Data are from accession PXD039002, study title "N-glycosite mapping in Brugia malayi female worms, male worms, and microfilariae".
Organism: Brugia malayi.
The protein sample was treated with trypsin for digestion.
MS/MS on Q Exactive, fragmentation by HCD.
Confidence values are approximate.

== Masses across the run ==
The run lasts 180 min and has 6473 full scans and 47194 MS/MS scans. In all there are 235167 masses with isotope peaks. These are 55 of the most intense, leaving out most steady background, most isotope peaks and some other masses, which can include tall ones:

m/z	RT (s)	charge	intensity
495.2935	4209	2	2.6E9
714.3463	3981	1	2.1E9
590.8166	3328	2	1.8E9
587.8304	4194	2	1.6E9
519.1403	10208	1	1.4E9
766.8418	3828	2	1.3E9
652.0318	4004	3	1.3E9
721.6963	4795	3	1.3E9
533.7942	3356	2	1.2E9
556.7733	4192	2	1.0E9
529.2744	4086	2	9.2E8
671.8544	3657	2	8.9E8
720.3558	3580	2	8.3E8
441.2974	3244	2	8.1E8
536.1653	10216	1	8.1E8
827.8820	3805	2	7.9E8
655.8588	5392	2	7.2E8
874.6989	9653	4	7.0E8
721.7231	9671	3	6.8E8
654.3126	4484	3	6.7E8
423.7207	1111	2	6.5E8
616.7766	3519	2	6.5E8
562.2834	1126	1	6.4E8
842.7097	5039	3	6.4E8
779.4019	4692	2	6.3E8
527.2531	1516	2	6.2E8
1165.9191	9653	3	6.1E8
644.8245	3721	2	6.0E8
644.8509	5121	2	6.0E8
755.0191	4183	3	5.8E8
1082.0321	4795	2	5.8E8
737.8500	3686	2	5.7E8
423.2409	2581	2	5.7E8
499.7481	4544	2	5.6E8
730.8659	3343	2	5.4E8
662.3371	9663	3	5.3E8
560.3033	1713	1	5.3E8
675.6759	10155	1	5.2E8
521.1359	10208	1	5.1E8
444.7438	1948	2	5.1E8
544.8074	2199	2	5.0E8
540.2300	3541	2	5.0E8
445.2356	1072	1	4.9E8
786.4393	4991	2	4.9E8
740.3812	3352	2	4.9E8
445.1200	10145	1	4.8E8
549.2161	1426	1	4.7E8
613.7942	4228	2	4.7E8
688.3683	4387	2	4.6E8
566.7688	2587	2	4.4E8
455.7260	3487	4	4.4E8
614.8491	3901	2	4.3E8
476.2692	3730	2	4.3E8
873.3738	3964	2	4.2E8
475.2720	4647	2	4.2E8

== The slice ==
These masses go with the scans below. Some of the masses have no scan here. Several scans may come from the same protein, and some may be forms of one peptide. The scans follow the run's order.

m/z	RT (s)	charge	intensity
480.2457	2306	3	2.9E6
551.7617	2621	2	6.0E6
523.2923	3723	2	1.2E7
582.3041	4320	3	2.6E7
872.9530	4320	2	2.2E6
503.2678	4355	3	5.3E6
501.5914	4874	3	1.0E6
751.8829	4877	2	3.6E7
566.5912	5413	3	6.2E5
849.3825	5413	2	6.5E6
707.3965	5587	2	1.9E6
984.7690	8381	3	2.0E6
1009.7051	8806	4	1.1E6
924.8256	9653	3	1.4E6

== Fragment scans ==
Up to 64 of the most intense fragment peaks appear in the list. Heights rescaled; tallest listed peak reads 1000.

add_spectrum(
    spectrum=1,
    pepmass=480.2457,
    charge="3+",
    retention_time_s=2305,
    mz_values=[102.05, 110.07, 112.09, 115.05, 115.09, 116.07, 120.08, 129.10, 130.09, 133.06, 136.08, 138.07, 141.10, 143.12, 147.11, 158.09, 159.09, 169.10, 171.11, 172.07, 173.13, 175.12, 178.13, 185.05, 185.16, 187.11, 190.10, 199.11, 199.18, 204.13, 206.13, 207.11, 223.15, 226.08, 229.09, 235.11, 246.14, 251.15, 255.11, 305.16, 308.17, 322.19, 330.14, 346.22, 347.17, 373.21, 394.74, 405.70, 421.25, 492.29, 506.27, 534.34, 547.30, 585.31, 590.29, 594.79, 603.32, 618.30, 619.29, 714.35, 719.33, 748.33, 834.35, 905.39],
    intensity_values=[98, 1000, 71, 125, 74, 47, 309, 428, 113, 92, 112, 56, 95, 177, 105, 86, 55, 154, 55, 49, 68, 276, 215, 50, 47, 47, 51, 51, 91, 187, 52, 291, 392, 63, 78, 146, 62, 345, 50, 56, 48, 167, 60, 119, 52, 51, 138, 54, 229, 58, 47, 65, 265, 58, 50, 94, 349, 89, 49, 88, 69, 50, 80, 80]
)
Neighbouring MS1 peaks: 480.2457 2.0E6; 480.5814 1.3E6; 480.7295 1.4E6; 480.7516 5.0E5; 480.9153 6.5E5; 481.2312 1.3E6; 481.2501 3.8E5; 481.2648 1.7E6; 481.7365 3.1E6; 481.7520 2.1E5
ID: HLIGIADEDRDGK
Probability: 0.99
Fragment assignments: imm(H) = 110.07, y1-18 = 129.10, a2 = 223.15, b2 = 251.15, b4 = 421.25, y2 = 204.13, b3-18 = 346.22, y1-17 = 130.09, y1 = 147.11, imm(E) = 102.05, y11^2+ = 594.79, b11^2+ = 618.30, y7 = 834.35, y8 = 905.39, imm(R-17) = 112.09, y6 = 719.33, b5 = 534.34, y5 = 590.29, y2-17 = 187.11

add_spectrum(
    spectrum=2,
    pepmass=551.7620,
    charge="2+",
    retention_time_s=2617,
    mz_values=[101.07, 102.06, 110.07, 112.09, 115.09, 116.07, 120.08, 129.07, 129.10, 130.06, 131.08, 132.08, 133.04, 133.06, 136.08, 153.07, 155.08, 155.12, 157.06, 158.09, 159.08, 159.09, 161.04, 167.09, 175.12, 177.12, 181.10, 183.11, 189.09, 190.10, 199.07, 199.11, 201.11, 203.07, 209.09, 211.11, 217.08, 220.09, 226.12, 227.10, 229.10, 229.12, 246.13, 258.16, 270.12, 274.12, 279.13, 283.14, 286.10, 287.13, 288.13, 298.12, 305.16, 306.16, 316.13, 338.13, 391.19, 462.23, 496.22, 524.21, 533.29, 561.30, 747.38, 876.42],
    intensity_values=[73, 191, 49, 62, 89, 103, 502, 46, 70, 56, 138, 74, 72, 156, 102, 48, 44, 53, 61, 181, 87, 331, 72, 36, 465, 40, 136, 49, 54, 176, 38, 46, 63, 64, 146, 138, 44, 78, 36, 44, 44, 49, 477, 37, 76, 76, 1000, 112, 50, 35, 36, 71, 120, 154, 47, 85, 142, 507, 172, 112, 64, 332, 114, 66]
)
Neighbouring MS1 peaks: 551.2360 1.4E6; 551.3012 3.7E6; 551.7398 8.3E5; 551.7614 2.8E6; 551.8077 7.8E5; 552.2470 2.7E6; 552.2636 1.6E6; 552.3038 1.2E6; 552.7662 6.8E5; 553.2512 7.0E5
ID: EPEWVASER
Probability: 0.99
Fragment assignments: y4 = 462.23, y1 = 175.12, y5 = 561.30, imm(W) = 159.09, a1 = 102.06, y1-17 = 158.09, b2-18 = 209.09, y3 = 391.19, y6 = 747.38, b4-18 = 524.21, b3-18 = 338.13, y7 = 876.42, imm(R-17) = 112.09, a2 = 199.11, b2 = 227.10, y2-17 = 287.13

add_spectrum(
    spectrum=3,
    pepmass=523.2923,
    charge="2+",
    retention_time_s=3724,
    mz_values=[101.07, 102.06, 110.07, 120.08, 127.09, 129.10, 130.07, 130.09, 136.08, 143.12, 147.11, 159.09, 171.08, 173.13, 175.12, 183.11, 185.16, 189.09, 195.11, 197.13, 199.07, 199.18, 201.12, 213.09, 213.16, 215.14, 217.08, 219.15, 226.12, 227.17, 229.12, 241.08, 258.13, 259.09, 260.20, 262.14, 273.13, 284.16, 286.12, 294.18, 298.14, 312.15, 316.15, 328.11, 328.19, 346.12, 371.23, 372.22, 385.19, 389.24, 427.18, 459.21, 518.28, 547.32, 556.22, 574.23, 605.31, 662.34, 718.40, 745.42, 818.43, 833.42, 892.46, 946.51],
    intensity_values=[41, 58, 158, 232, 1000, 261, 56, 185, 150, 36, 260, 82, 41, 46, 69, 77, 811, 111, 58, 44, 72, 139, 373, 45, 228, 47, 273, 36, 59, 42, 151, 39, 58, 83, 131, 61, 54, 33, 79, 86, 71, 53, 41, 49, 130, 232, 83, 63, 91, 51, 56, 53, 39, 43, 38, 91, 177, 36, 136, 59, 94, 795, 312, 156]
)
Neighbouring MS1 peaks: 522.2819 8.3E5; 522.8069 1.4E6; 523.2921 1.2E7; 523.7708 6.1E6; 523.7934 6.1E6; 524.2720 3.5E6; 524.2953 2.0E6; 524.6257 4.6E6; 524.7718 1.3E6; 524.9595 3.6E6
ID: VLDISEEIK
Probability: 0.99
Fragment assignments: a2 = 185.16, y7 = 833.42, y1-18 = 129.10, y1 = 147.11, internal-SEE = 346.12, b2 = 213.16, y1-17 = 130.09, y5 = 605.31, y8 = 946.51, y6 = 718.40, y2 = 260.20, b3 = 328.19, y3-18 = 371.23, internal-DIS-18 = 298.14, imm(E) = 102.06, internal-ISEE = 459.21, y3 = 389.24, internal-SEE-18 = 328.11, internal-DIS = 316.15, y4 = 518.28

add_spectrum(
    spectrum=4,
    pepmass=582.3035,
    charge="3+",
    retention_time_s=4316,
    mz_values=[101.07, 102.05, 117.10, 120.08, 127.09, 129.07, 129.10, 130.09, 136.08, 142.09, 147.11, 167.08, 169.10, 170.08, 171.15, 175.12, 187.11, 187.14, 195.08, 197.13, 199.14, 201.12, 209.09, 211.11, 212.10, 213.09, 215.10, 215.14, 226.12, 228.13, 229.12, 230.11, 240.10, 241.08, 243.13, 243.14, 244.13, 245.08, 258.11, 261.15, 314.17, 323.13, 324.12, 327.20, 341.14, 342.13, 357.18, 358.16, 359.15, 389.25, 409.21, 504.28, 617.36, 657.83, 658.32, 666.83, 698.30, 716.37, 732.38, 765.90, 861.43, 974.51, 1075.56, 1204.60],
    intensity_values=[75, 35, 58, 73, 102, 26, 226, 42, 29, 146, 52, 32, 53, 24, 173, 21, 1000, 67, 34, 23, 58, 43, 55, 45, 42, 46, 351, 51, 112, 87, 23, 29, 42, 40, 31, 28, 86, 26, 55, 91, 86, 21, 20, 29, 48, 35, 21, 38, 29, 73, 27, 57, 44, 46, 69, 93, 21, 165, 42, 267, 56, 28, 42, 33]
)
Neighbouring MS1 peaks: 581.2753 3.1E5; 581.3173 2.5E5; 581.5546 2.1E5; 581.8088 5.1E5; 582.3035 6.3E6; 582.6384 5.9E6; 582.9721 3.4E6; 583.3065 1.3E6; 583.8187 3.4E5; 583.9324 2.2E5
ID: DVVVQETLEDIDKNK
Probability: 0.99
Fragment assignments: a2 = 187.11, b2 = 215.10, y13^2+ = 765.90, y1-18 = 129.10, internal-VV-28 = 171.15, y12^2+ = 716.37, y11^2+ = 666.83, y2 = 261.15, internal-VQ = 228.13, b3 = 314.17, y2-17 = 244.13, imm(Q) = 101.07, y3 = 389.25, y11-17^2+ = 658.32, internal-TL-28 = 187.14, internal-VV = 199.14, y4 = 504.28, y7 = 861.43, internal-QE = 258.11, y1 = 147.11, internal-TL = 215.14, internal-QET-18 = 341.14, y11-18^2+ = 657.83, y5 = 617.36, internal-DI-28 = 201.12, y9 = 1075.56, y1-17 = 130.09, y6 = 732.38, internal-QE-18 = 240.10, internal-LED = 358.16, imm(E) = 102.05, y10 = 1204.60, internal-LE = 243.13, internal-VVQ = 327.20, internal-QET = 359.15, internal-QE-28 = 230.11, y2-18 = 243.14, y8 = 974.51, internal-ED = 245.08, internal-TL-18 = 197.13, internal-DI = 229.12, internal-VQE = 357.18

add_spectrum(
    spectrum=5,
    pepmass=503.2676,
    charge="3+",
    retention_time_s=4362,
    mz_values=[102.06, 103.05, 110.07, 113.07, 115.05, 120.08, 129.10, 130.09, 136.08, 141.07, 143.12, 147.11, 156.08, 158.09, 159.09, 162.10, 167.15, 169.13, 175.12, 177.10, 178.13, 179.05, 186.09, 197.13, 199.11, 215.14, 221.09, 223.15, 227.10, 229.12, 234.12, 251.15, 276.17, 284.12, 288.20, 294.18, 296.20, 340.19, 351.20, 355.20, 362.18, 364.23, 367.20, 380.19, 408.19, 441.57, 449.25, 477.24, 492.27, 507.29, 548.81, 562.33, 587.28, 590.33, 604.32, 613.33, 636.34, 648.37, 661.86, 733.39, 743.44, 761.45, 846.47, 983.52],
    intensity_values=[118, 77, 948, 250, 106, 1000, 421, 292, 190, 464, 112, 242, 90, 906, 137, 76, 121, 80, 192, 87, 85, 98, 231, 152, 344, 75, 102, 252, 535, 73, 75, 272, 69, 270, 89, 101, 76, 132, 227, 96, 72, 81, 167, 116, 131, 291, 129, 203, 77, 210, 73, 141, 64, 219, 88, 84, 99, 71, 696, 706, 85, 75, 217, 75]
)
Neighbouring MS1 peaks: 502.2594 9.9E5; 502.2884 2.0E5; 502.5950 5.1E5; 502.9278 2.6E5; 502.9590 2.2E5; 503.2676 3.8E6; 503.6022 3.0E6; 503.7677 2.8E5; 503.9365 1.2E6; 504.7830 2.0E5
ID: NAPELHLPEGVGFK
Probability: 0.99
Fragment assignments: imm(F) = 120.08, imm(H) = 110.07, a2 = 158.09, y7 = 733.39, y12^2+ = 661.86, internal-PE = 227.10, y1-18 = 129.10, internal-PE-28 = 199.11, y1-17 = 130.09, y12^3+ = 441.57, internal-LH = 251.15, internal-PEG = 284.12, internal-LH-28 = 223.15, y1 = 147.11, b2 = 186.09, y3 = 351.20, internal-PELHL = 590.33, y8 = 846.47, y5 = 507.29, internal-PELH = 477.24, y7^2+ = 367.20, internal-PEL = 340.19, imm(E) = 102.06, internal-ELH = 380.19, y2 = 294.18, y6 = 636.34, y11-18^2+ = 604.32, y11^2+ = 613.33, internal-LHL = 364.23, y9^2+ = 492.27, y9 = 983.52, y10^2+ = 548.81, internal-ELH-18 = 362.18, y2-18 = 276.17, internal-PEGVGF = 587.28

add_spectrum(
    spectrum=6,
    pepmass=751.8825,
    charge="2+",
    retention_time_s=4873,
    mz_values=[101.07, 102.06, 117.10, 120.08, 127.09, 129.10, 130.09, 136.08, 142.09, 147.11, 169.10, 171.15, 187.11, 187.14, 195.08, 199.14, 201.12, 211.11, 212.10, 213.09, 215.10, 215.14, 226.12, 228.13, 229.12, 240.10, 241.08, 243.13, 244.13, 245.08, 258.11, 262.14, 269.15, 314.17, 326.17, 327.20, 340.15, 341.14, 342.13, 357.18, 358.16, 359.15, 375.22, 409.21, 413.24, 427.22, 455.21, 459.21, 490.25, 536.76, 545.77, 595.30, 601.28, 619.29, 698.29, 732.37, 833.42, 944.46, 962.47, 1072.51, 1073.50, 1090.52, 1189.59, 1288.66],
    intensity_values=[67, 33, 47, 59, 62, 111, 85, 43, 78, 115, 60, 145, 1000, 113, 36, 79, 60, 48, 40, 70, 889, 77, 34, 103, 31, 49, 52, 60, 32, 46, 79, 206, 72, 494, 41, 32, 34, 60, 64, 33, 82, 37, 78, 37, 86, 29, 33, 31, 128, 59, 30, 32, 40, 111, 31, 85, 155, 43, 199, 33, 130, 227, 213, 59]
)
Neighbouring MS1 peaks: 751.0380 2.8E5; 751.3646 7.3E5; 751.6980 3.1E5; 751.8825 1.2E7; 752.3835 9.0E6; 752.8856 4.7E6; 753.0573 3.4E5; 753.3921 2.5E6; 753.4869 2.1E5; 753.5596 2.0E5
Against scan 4, the neutral mass is about 242.14 Da lighter. The peaks in common include scan 4's b2, b3 and y1. Moved by the same mass: that scan's y4 to 262.14 (y2 here), y5 to 375.22 (y3 here), y6 to 490.25 (y4 here), y7 to 619.29 (y5 here), y8 to 732.37 (y6 here).
ID: DVVVQETLEDIDK
Probability: 0.99
Fragment assignments: a2 = 187.11, b2 = 215.10, b3 = 314.17, y9 = 1090.52, y10 = 1189.59, y2 = 262.14, y8 = 962.47, y7 = 833.42, internal-VV-28 = 171.15, y9-17 = 1073.50, y4 = 490.25, y1 = 147.11, internal-TL-28 = 187.14, y1-18 = 129.10, y5 = 619.29, internal-VQ = 228.13, b4 = 413.24, y6 = 732.37, y1-17 = 130.09, internal-LED = 358.16, internal-QE = 258.11, internal-VV = 199.14, y3 = 375.22, internal-TL = 215.14, imm(Q) = 101.07, internal-DI-28 = 201.12, internal-QET-18 = 341.14, internal-LE = 243.13, y11 = 1288.66, y9-18^2+ = 536.76, internal-QE-18 = 240.10, internal-ED = 245.08, y8-18 = 944.46, y5-18 = 601.28, internal-QET = 359.15, internal-LED-18 = 340.15, internal-VQE = 357.18, imm(E) = 102.06, y9-18 = 1072.51, internal-VVQ = 327.20, y2-18 = 244.13, y10^2+ = 595.30, internal-TLED = 459.21, internal-DI = 229.12, y9^2+ = 545.77

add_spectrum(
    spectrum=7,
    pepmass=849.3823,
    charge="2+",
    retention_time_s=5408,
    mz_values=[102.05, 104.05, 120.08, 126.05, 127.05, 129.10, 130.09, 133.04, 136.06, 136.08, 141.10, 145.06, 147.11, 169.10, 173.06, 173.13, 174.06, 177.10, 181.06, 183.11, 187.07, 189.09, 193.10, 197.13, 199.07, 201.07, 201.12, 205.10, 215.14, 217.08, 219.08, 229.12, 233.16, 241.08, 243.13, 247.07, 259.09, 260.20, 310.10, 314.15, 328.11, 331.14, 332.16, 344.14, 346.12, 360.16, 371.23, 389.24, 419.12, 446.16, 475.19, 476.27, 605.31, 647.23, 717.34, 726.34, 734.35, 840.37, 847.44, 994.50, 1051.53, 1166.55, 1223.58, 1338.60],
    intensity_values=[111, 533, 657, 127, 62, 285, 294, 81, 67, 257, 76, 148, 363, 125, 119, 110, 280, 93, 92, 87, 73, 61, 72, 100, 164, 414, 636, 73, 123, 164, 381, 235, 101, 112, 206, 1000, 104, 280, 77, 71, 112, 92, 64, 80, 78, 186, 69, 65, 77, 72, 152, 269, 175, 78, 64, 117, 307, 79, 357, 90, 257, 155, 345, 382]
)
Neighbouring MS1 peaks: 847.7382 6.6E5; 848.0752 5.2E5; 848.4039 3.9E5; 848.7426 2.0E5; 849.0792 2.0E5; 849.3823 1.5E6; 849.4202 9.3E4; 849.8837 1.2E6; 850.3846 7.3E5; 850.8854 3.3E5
ID: MDIDGDGFLEESELK
Probability: 0.99
Fragment assignments: b2 = 247.07, imm(F) = 120.08, internal-DI-28 = 201.12, imm(M) = 104.05, y12 = 1338.60, a2 = 219.08, y1 = 147.11, y7 = 847.44, y11 = 1223.58, y6 = 734.35, y1-17 = 130.09, y1-18 = 129.10, y2 = 260.20, y4 = 476.27, y9 = 1051.53, internal-DI = 229.12, internal-LE = 243.13, b3 = 360.16, y5 = 605.31, internal-ES-18 = 199.07, internal-ES = 217.08, y10 = 1166.55, b4 = 475.19, internal-DG-28 = 145.06, internal-LE-28 = 215.14, internal-DG = 173.06, y13^2+ = 726.34, internal-EES-18 = 328.11, internal-EE-18 = 241.08, imm(E) = 102.05, internal-EE = 259.09, internal-GF-28 = 177.10, y8 = 994.50, internal-DID = 344.14, precursor-18^2+ = 840.37, internal-EES = 346.12, b6 = 647.23, internal-GF = 205.10, y3-18 = 371.23, y3 = 389.24, a3 = 332.16, internal-ES-28 = 189.09

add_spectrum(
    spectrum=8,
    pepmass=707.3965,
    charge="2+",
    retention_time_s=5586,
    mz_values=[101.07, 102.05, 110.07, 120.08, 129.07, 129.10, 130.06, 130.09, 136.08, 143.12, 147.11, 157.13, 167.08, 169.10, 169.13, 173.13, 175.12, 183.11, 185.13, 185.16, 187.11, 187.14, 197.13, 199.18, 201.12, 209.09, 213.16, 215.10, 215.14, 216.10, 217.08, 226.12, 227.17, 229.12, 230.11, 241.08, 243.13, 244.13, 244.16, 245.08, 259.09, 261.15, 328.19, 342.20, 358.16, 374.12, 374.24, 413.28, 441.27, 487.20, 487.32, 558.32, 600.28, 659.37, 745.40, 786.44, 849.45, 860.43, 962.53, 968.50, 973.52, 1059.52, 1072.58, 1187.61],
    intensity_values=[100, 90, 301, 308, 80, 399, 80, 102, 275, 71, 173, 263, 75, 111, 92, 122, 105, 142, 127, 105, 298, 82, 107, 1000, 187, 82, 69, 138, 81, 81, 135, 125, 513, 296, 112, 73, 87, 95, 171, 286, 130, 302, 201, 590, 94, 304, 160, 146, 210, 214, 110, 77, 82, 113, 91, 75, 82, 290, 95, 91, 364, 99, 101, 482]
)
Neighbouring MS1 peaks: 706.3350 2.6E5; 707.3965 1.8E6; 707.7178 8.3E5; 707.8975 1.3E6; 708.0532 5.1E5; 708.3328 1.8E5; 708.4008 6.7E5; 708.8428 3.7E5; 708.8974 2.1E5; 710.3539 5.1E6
ID: ILDVLDEELINK
Probability: 0.99
Fragment assignments: a2 = 199.18, b3 = 342.20, b2 = 227.17, y10 = 1187.61, y1-18 = 129.10, y8 = 973.52, internal-DEE = 374.12, y2 = 261.15, y7 = 860.43, internal-LDEE = 487.20, b4 = 441.27, internal-LDV = 328.19, y1 = 147.11, y3 = 374.24, a4 = 413.28, y4 = 487.32, y1-17 = 130.09, y9 = 1072.58, y2-17 = 244.13, internal-LDE = 358.16, y6 = 745.40, imm(E) = 102.05

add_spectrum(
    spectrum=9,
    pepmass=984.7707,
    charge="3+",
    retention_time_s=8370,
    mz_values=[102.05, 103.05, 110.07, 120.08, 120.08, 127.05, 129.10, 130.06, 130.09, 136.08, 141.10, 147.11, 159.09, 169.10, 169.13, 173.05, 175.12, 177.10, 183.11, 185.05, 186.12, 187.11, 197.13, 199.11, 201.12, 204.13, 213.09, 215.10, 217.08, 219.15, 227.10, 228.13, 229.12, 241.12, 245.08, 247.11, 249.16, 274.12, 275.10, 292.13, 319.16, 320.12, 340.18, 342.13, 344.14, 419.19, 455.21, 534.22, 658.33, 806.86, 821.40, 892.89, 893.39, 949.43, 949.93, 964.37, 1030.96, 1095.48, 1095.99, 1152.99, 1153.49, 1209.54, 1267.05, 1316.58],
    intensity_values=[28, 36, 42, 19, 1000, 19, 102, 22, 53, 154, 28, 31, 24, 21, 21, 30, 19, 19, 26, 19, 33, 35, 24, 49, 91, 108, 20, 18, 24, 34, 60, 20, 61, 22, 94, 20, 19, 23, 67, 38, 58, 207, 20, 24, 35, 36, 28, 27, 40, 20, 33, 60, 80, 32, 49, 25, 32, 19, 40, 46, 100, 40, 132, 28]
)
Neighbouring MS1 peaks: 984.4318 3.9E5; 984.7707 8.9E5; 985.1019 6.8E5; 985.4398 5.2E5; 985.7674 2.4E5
ID: DGFVDLDEYIGDMYRPEDYPELDGK picked at isotope +1
Probability: 0.99
Fragment assignments: imm(F) = 120.08, b3 = 320.12, imm(Y) = 136.08, y21^2+ = 1267.05, y2 = 204.13, y1-18 = 129.10, y19^2+ M+1 = 1153.49, internal-DE = 245.08, internal-DL-28 = 201.12, y15^2+ M+1 = 893.39, internal-DL = 229.12, y15^2+ = 892.89, internal-PE = 227.10, y3 = 319.16, y1-17 = 130.09, internal-PE-28 = 199.11, y16^2+ M+1 = 949.93, y19^2+ = 1152.99, y20^2+ = 1209.54, y6 = 658.33, y18^2+ M+1 = 1095.99, a3 = 292.13, b4 = 419.19, y2-17 = 187.11, internal-DLD = 344.14, y2-18 = 186.12, y7 = 821.40, y16^2+ = 949.43, y17^2+ = 1030.96, y1 = 147.11, b2 = 173.05, internal-PELD = 455.21, imm(E) = 102.05, y22^2+ = 1316.58, b5 = 534.22, internal-PED = 342.13, internal-DE-28 = 217.08, y13^2+ = 806.86, internal-PEL = 340.18, y18^2+ = 1095.48, internal-VD = 215.10

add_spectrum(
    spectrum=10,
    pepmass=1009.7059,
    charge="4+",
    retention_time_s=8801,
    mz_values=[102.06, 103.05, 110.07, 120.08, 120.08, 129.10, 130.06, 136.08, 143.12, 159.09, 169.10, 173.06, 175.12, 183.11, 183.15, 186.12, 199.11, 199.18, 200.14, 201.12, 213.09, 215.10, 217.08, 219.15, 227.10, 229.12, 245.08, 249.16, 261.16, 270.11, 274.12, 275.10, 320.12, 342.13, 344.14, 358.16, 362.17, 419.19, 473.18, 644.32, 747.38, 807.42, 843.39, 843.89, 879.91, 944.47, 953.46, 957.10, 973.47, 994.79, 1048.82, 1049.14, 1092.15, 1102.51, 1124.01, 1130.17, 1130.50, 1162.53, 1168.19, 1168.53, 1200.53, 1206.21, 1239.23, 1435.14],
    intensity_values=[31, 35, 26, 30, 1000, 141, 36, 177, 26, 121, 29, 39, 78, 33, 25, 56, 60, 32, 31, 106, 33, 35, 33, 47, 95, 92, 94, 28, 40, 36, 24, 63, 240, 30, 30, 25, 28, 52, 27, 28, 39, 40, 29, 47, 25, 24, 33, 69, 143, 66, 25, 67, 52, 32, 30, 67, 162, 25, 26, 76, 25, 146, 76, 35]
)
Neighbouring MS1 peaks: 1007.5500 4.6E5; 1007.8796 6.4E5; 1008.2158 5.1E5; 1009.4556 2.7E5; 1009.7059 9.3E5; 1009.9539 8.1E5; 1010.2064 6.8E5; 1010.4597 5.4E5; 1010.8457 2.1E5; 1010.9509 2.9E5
ID: DGFVDLDEYIGDMYRPEDYPELDGKEPEWVASER picked at isotope +1
Probability: 0.90
Fragment assignments: imm(F) = 120.08, b3 = 320.12, imm(Y) = 136.08, y28^3+ M+1 = 1130.50, y30^3+ = 1206.21, y8 = 973.47, imm(W) = 159.09, internal-DL-28 = 201.12, internal-PE = 227.10, internal-DE = 245.08, internal-DL = 229.12, y1 = 175.12, y31^3+ = 1239.23, y28^3+ = 1130.17, y26^3+ M+1 = 1049.14, internal-PE-28 = 199.11, internal-GK = 186.12, b4 = 419.19, y6 = 747.38, b2 = 173.06, internal-VD = 215.10, internal-SE = 217.08, y9 = 1102.51, imm(E) = 102.06, internal-DLD = 344.14, internal-PED = 342.13, y11^2+ = 644.32, internal-FVD = 362.17, internal-DLDE = 473.18, y26^3+ = 1048.82, internal-LDE = 358.16

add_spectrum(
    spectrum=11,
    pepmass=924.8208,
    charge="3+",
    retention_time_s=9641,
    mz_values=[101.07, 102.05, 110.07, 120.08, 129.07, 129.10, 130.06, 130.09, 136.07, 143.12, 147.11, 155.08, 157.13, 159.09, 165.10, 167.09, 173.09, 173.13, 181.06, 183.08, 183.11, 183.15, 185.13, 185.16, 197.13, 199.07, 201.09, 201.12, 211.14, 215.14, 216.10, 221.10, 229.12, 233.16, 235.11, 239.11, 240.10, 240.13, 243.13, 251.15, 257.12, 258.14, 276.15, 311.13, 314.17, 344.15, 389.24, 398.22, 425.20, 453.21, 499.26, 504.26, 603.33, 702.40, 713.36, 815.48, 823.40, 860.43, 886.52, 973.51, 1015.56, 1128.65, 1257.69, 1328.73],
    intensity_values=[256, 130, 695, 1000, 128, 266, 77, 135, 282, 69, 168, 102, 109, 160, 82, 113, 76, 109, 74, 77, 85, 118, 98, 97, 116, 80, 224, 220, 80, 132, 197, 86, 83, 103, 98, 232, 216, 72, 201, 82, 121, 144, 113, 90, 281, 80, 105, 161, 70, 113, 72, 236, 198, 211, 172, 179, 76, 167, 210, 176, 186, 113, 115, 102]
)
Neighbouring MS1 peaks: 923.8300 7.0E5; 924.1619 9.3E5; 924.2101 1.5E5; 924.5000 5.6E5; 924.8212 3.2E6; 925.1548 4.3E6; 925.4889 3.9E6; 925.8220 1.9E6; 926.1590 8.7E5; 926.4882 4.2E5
ID: FLHTVDFISQQQAELEALVVDLEK
Probability: 0.99
Fragment assignments: imm(F) = 120.08, imm(H) = 110.07, internal-AEL = 314.17, y1-18 = 129.10, imm(Q) = 101.07, y4 = 504.26, internal-HT = 239.11, internal-AE = 201.09, internal-TV = 201.12, y6 = 702.40, y8 = 886.52, internal-EL = 243.13, y5 = 603.33, internal-SQ = 216.10, y9 = 1015.56, y7 = 815.48, b8 = 973.51, b6 = 713.36, y1 = 147.11, b7 = 860.43, b3 = 398.22, y2-18 = 258.14, y1-17 = 130.09, internal-EL-28 = 215.14, imm(E) = 102.05, internal-QQ = 257.12, y11 = 1257.69, y2 = 276.15, internal-HTVD = 453.21, y10 = 1128.65, internal-AL-28 = 157.13, internal-TV-28 = 173.13, y3 = 389.24, a2 = 233.16, y12 = 1328.73, internal-AL = 185.13, internal-HT-18 = 221.10, internal-TV-18 = 183.11, internal-DL = 229.12, internal-LH = 251.15, internal-SQQ = 344.15, internal-AE-18 = 183.08, internal-AE-28 = 173.09, b4 = 499.26

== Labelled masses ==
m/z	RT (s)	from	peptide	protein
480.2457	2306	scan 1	HLIGIADEDRDGK	Bma-calu-1
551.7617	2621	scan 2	EPEWVASER	Bma-calu-1
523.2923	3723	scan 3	VLDISEEIK	Bm405
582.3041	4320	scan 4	DVVVQETLEDIDKNK	Bma-calu-1
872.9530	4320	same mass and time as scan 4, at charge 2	DVVVQETLEDIDKNK	Bma-calu-1
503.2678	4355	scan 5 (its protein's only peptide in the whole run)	NAPELHLPEGVGFK	bma-pghm-1 (rests on one peptide)
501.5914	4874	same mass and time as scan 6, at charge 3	DVVVQETLEDIDK	Bma-calu-1
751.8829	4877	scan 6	DVVVQETLEDIDK	Bma-calu-1
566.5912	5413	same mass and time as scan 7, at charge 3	MDIDGDGFLEESELK	Bma-calu-1
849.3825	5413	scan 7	MDIDGDGFLEESELK	Bma-calu-1
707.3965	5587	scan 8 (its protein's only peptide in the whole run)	ILDVLDEELINK	Bma-cul-3 (rests on one peptide)
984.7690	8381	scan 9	DGFVDLDEYIGDMYRPEDYPELDGK picked at isotope +1	Bma-calu-1
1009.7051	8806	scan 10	DGFVDLDEYIGDMYRPEDYPELDGKEPEWVASER picked at isotope +1	Bma-calu-1
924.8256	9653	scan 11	FLHTVDFISQQQAELEALVVDLEK	Bm405

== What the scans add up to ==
- Scans 1, 2, 4, 6, 7, 9 and 10: 7 peptides of Reticulocalbin-3 (Bma-calu-1, A0A4E9ETW3). These scans cover residues 66-80, 176-224 and 262-274 of its 307 residues.
- Scans 3 and 11: 2 peptides of Bm405, isoform a (Bm405, A0A1I9G1F8). These scans cover residues 639-647 and 656-679 of its 790 residues.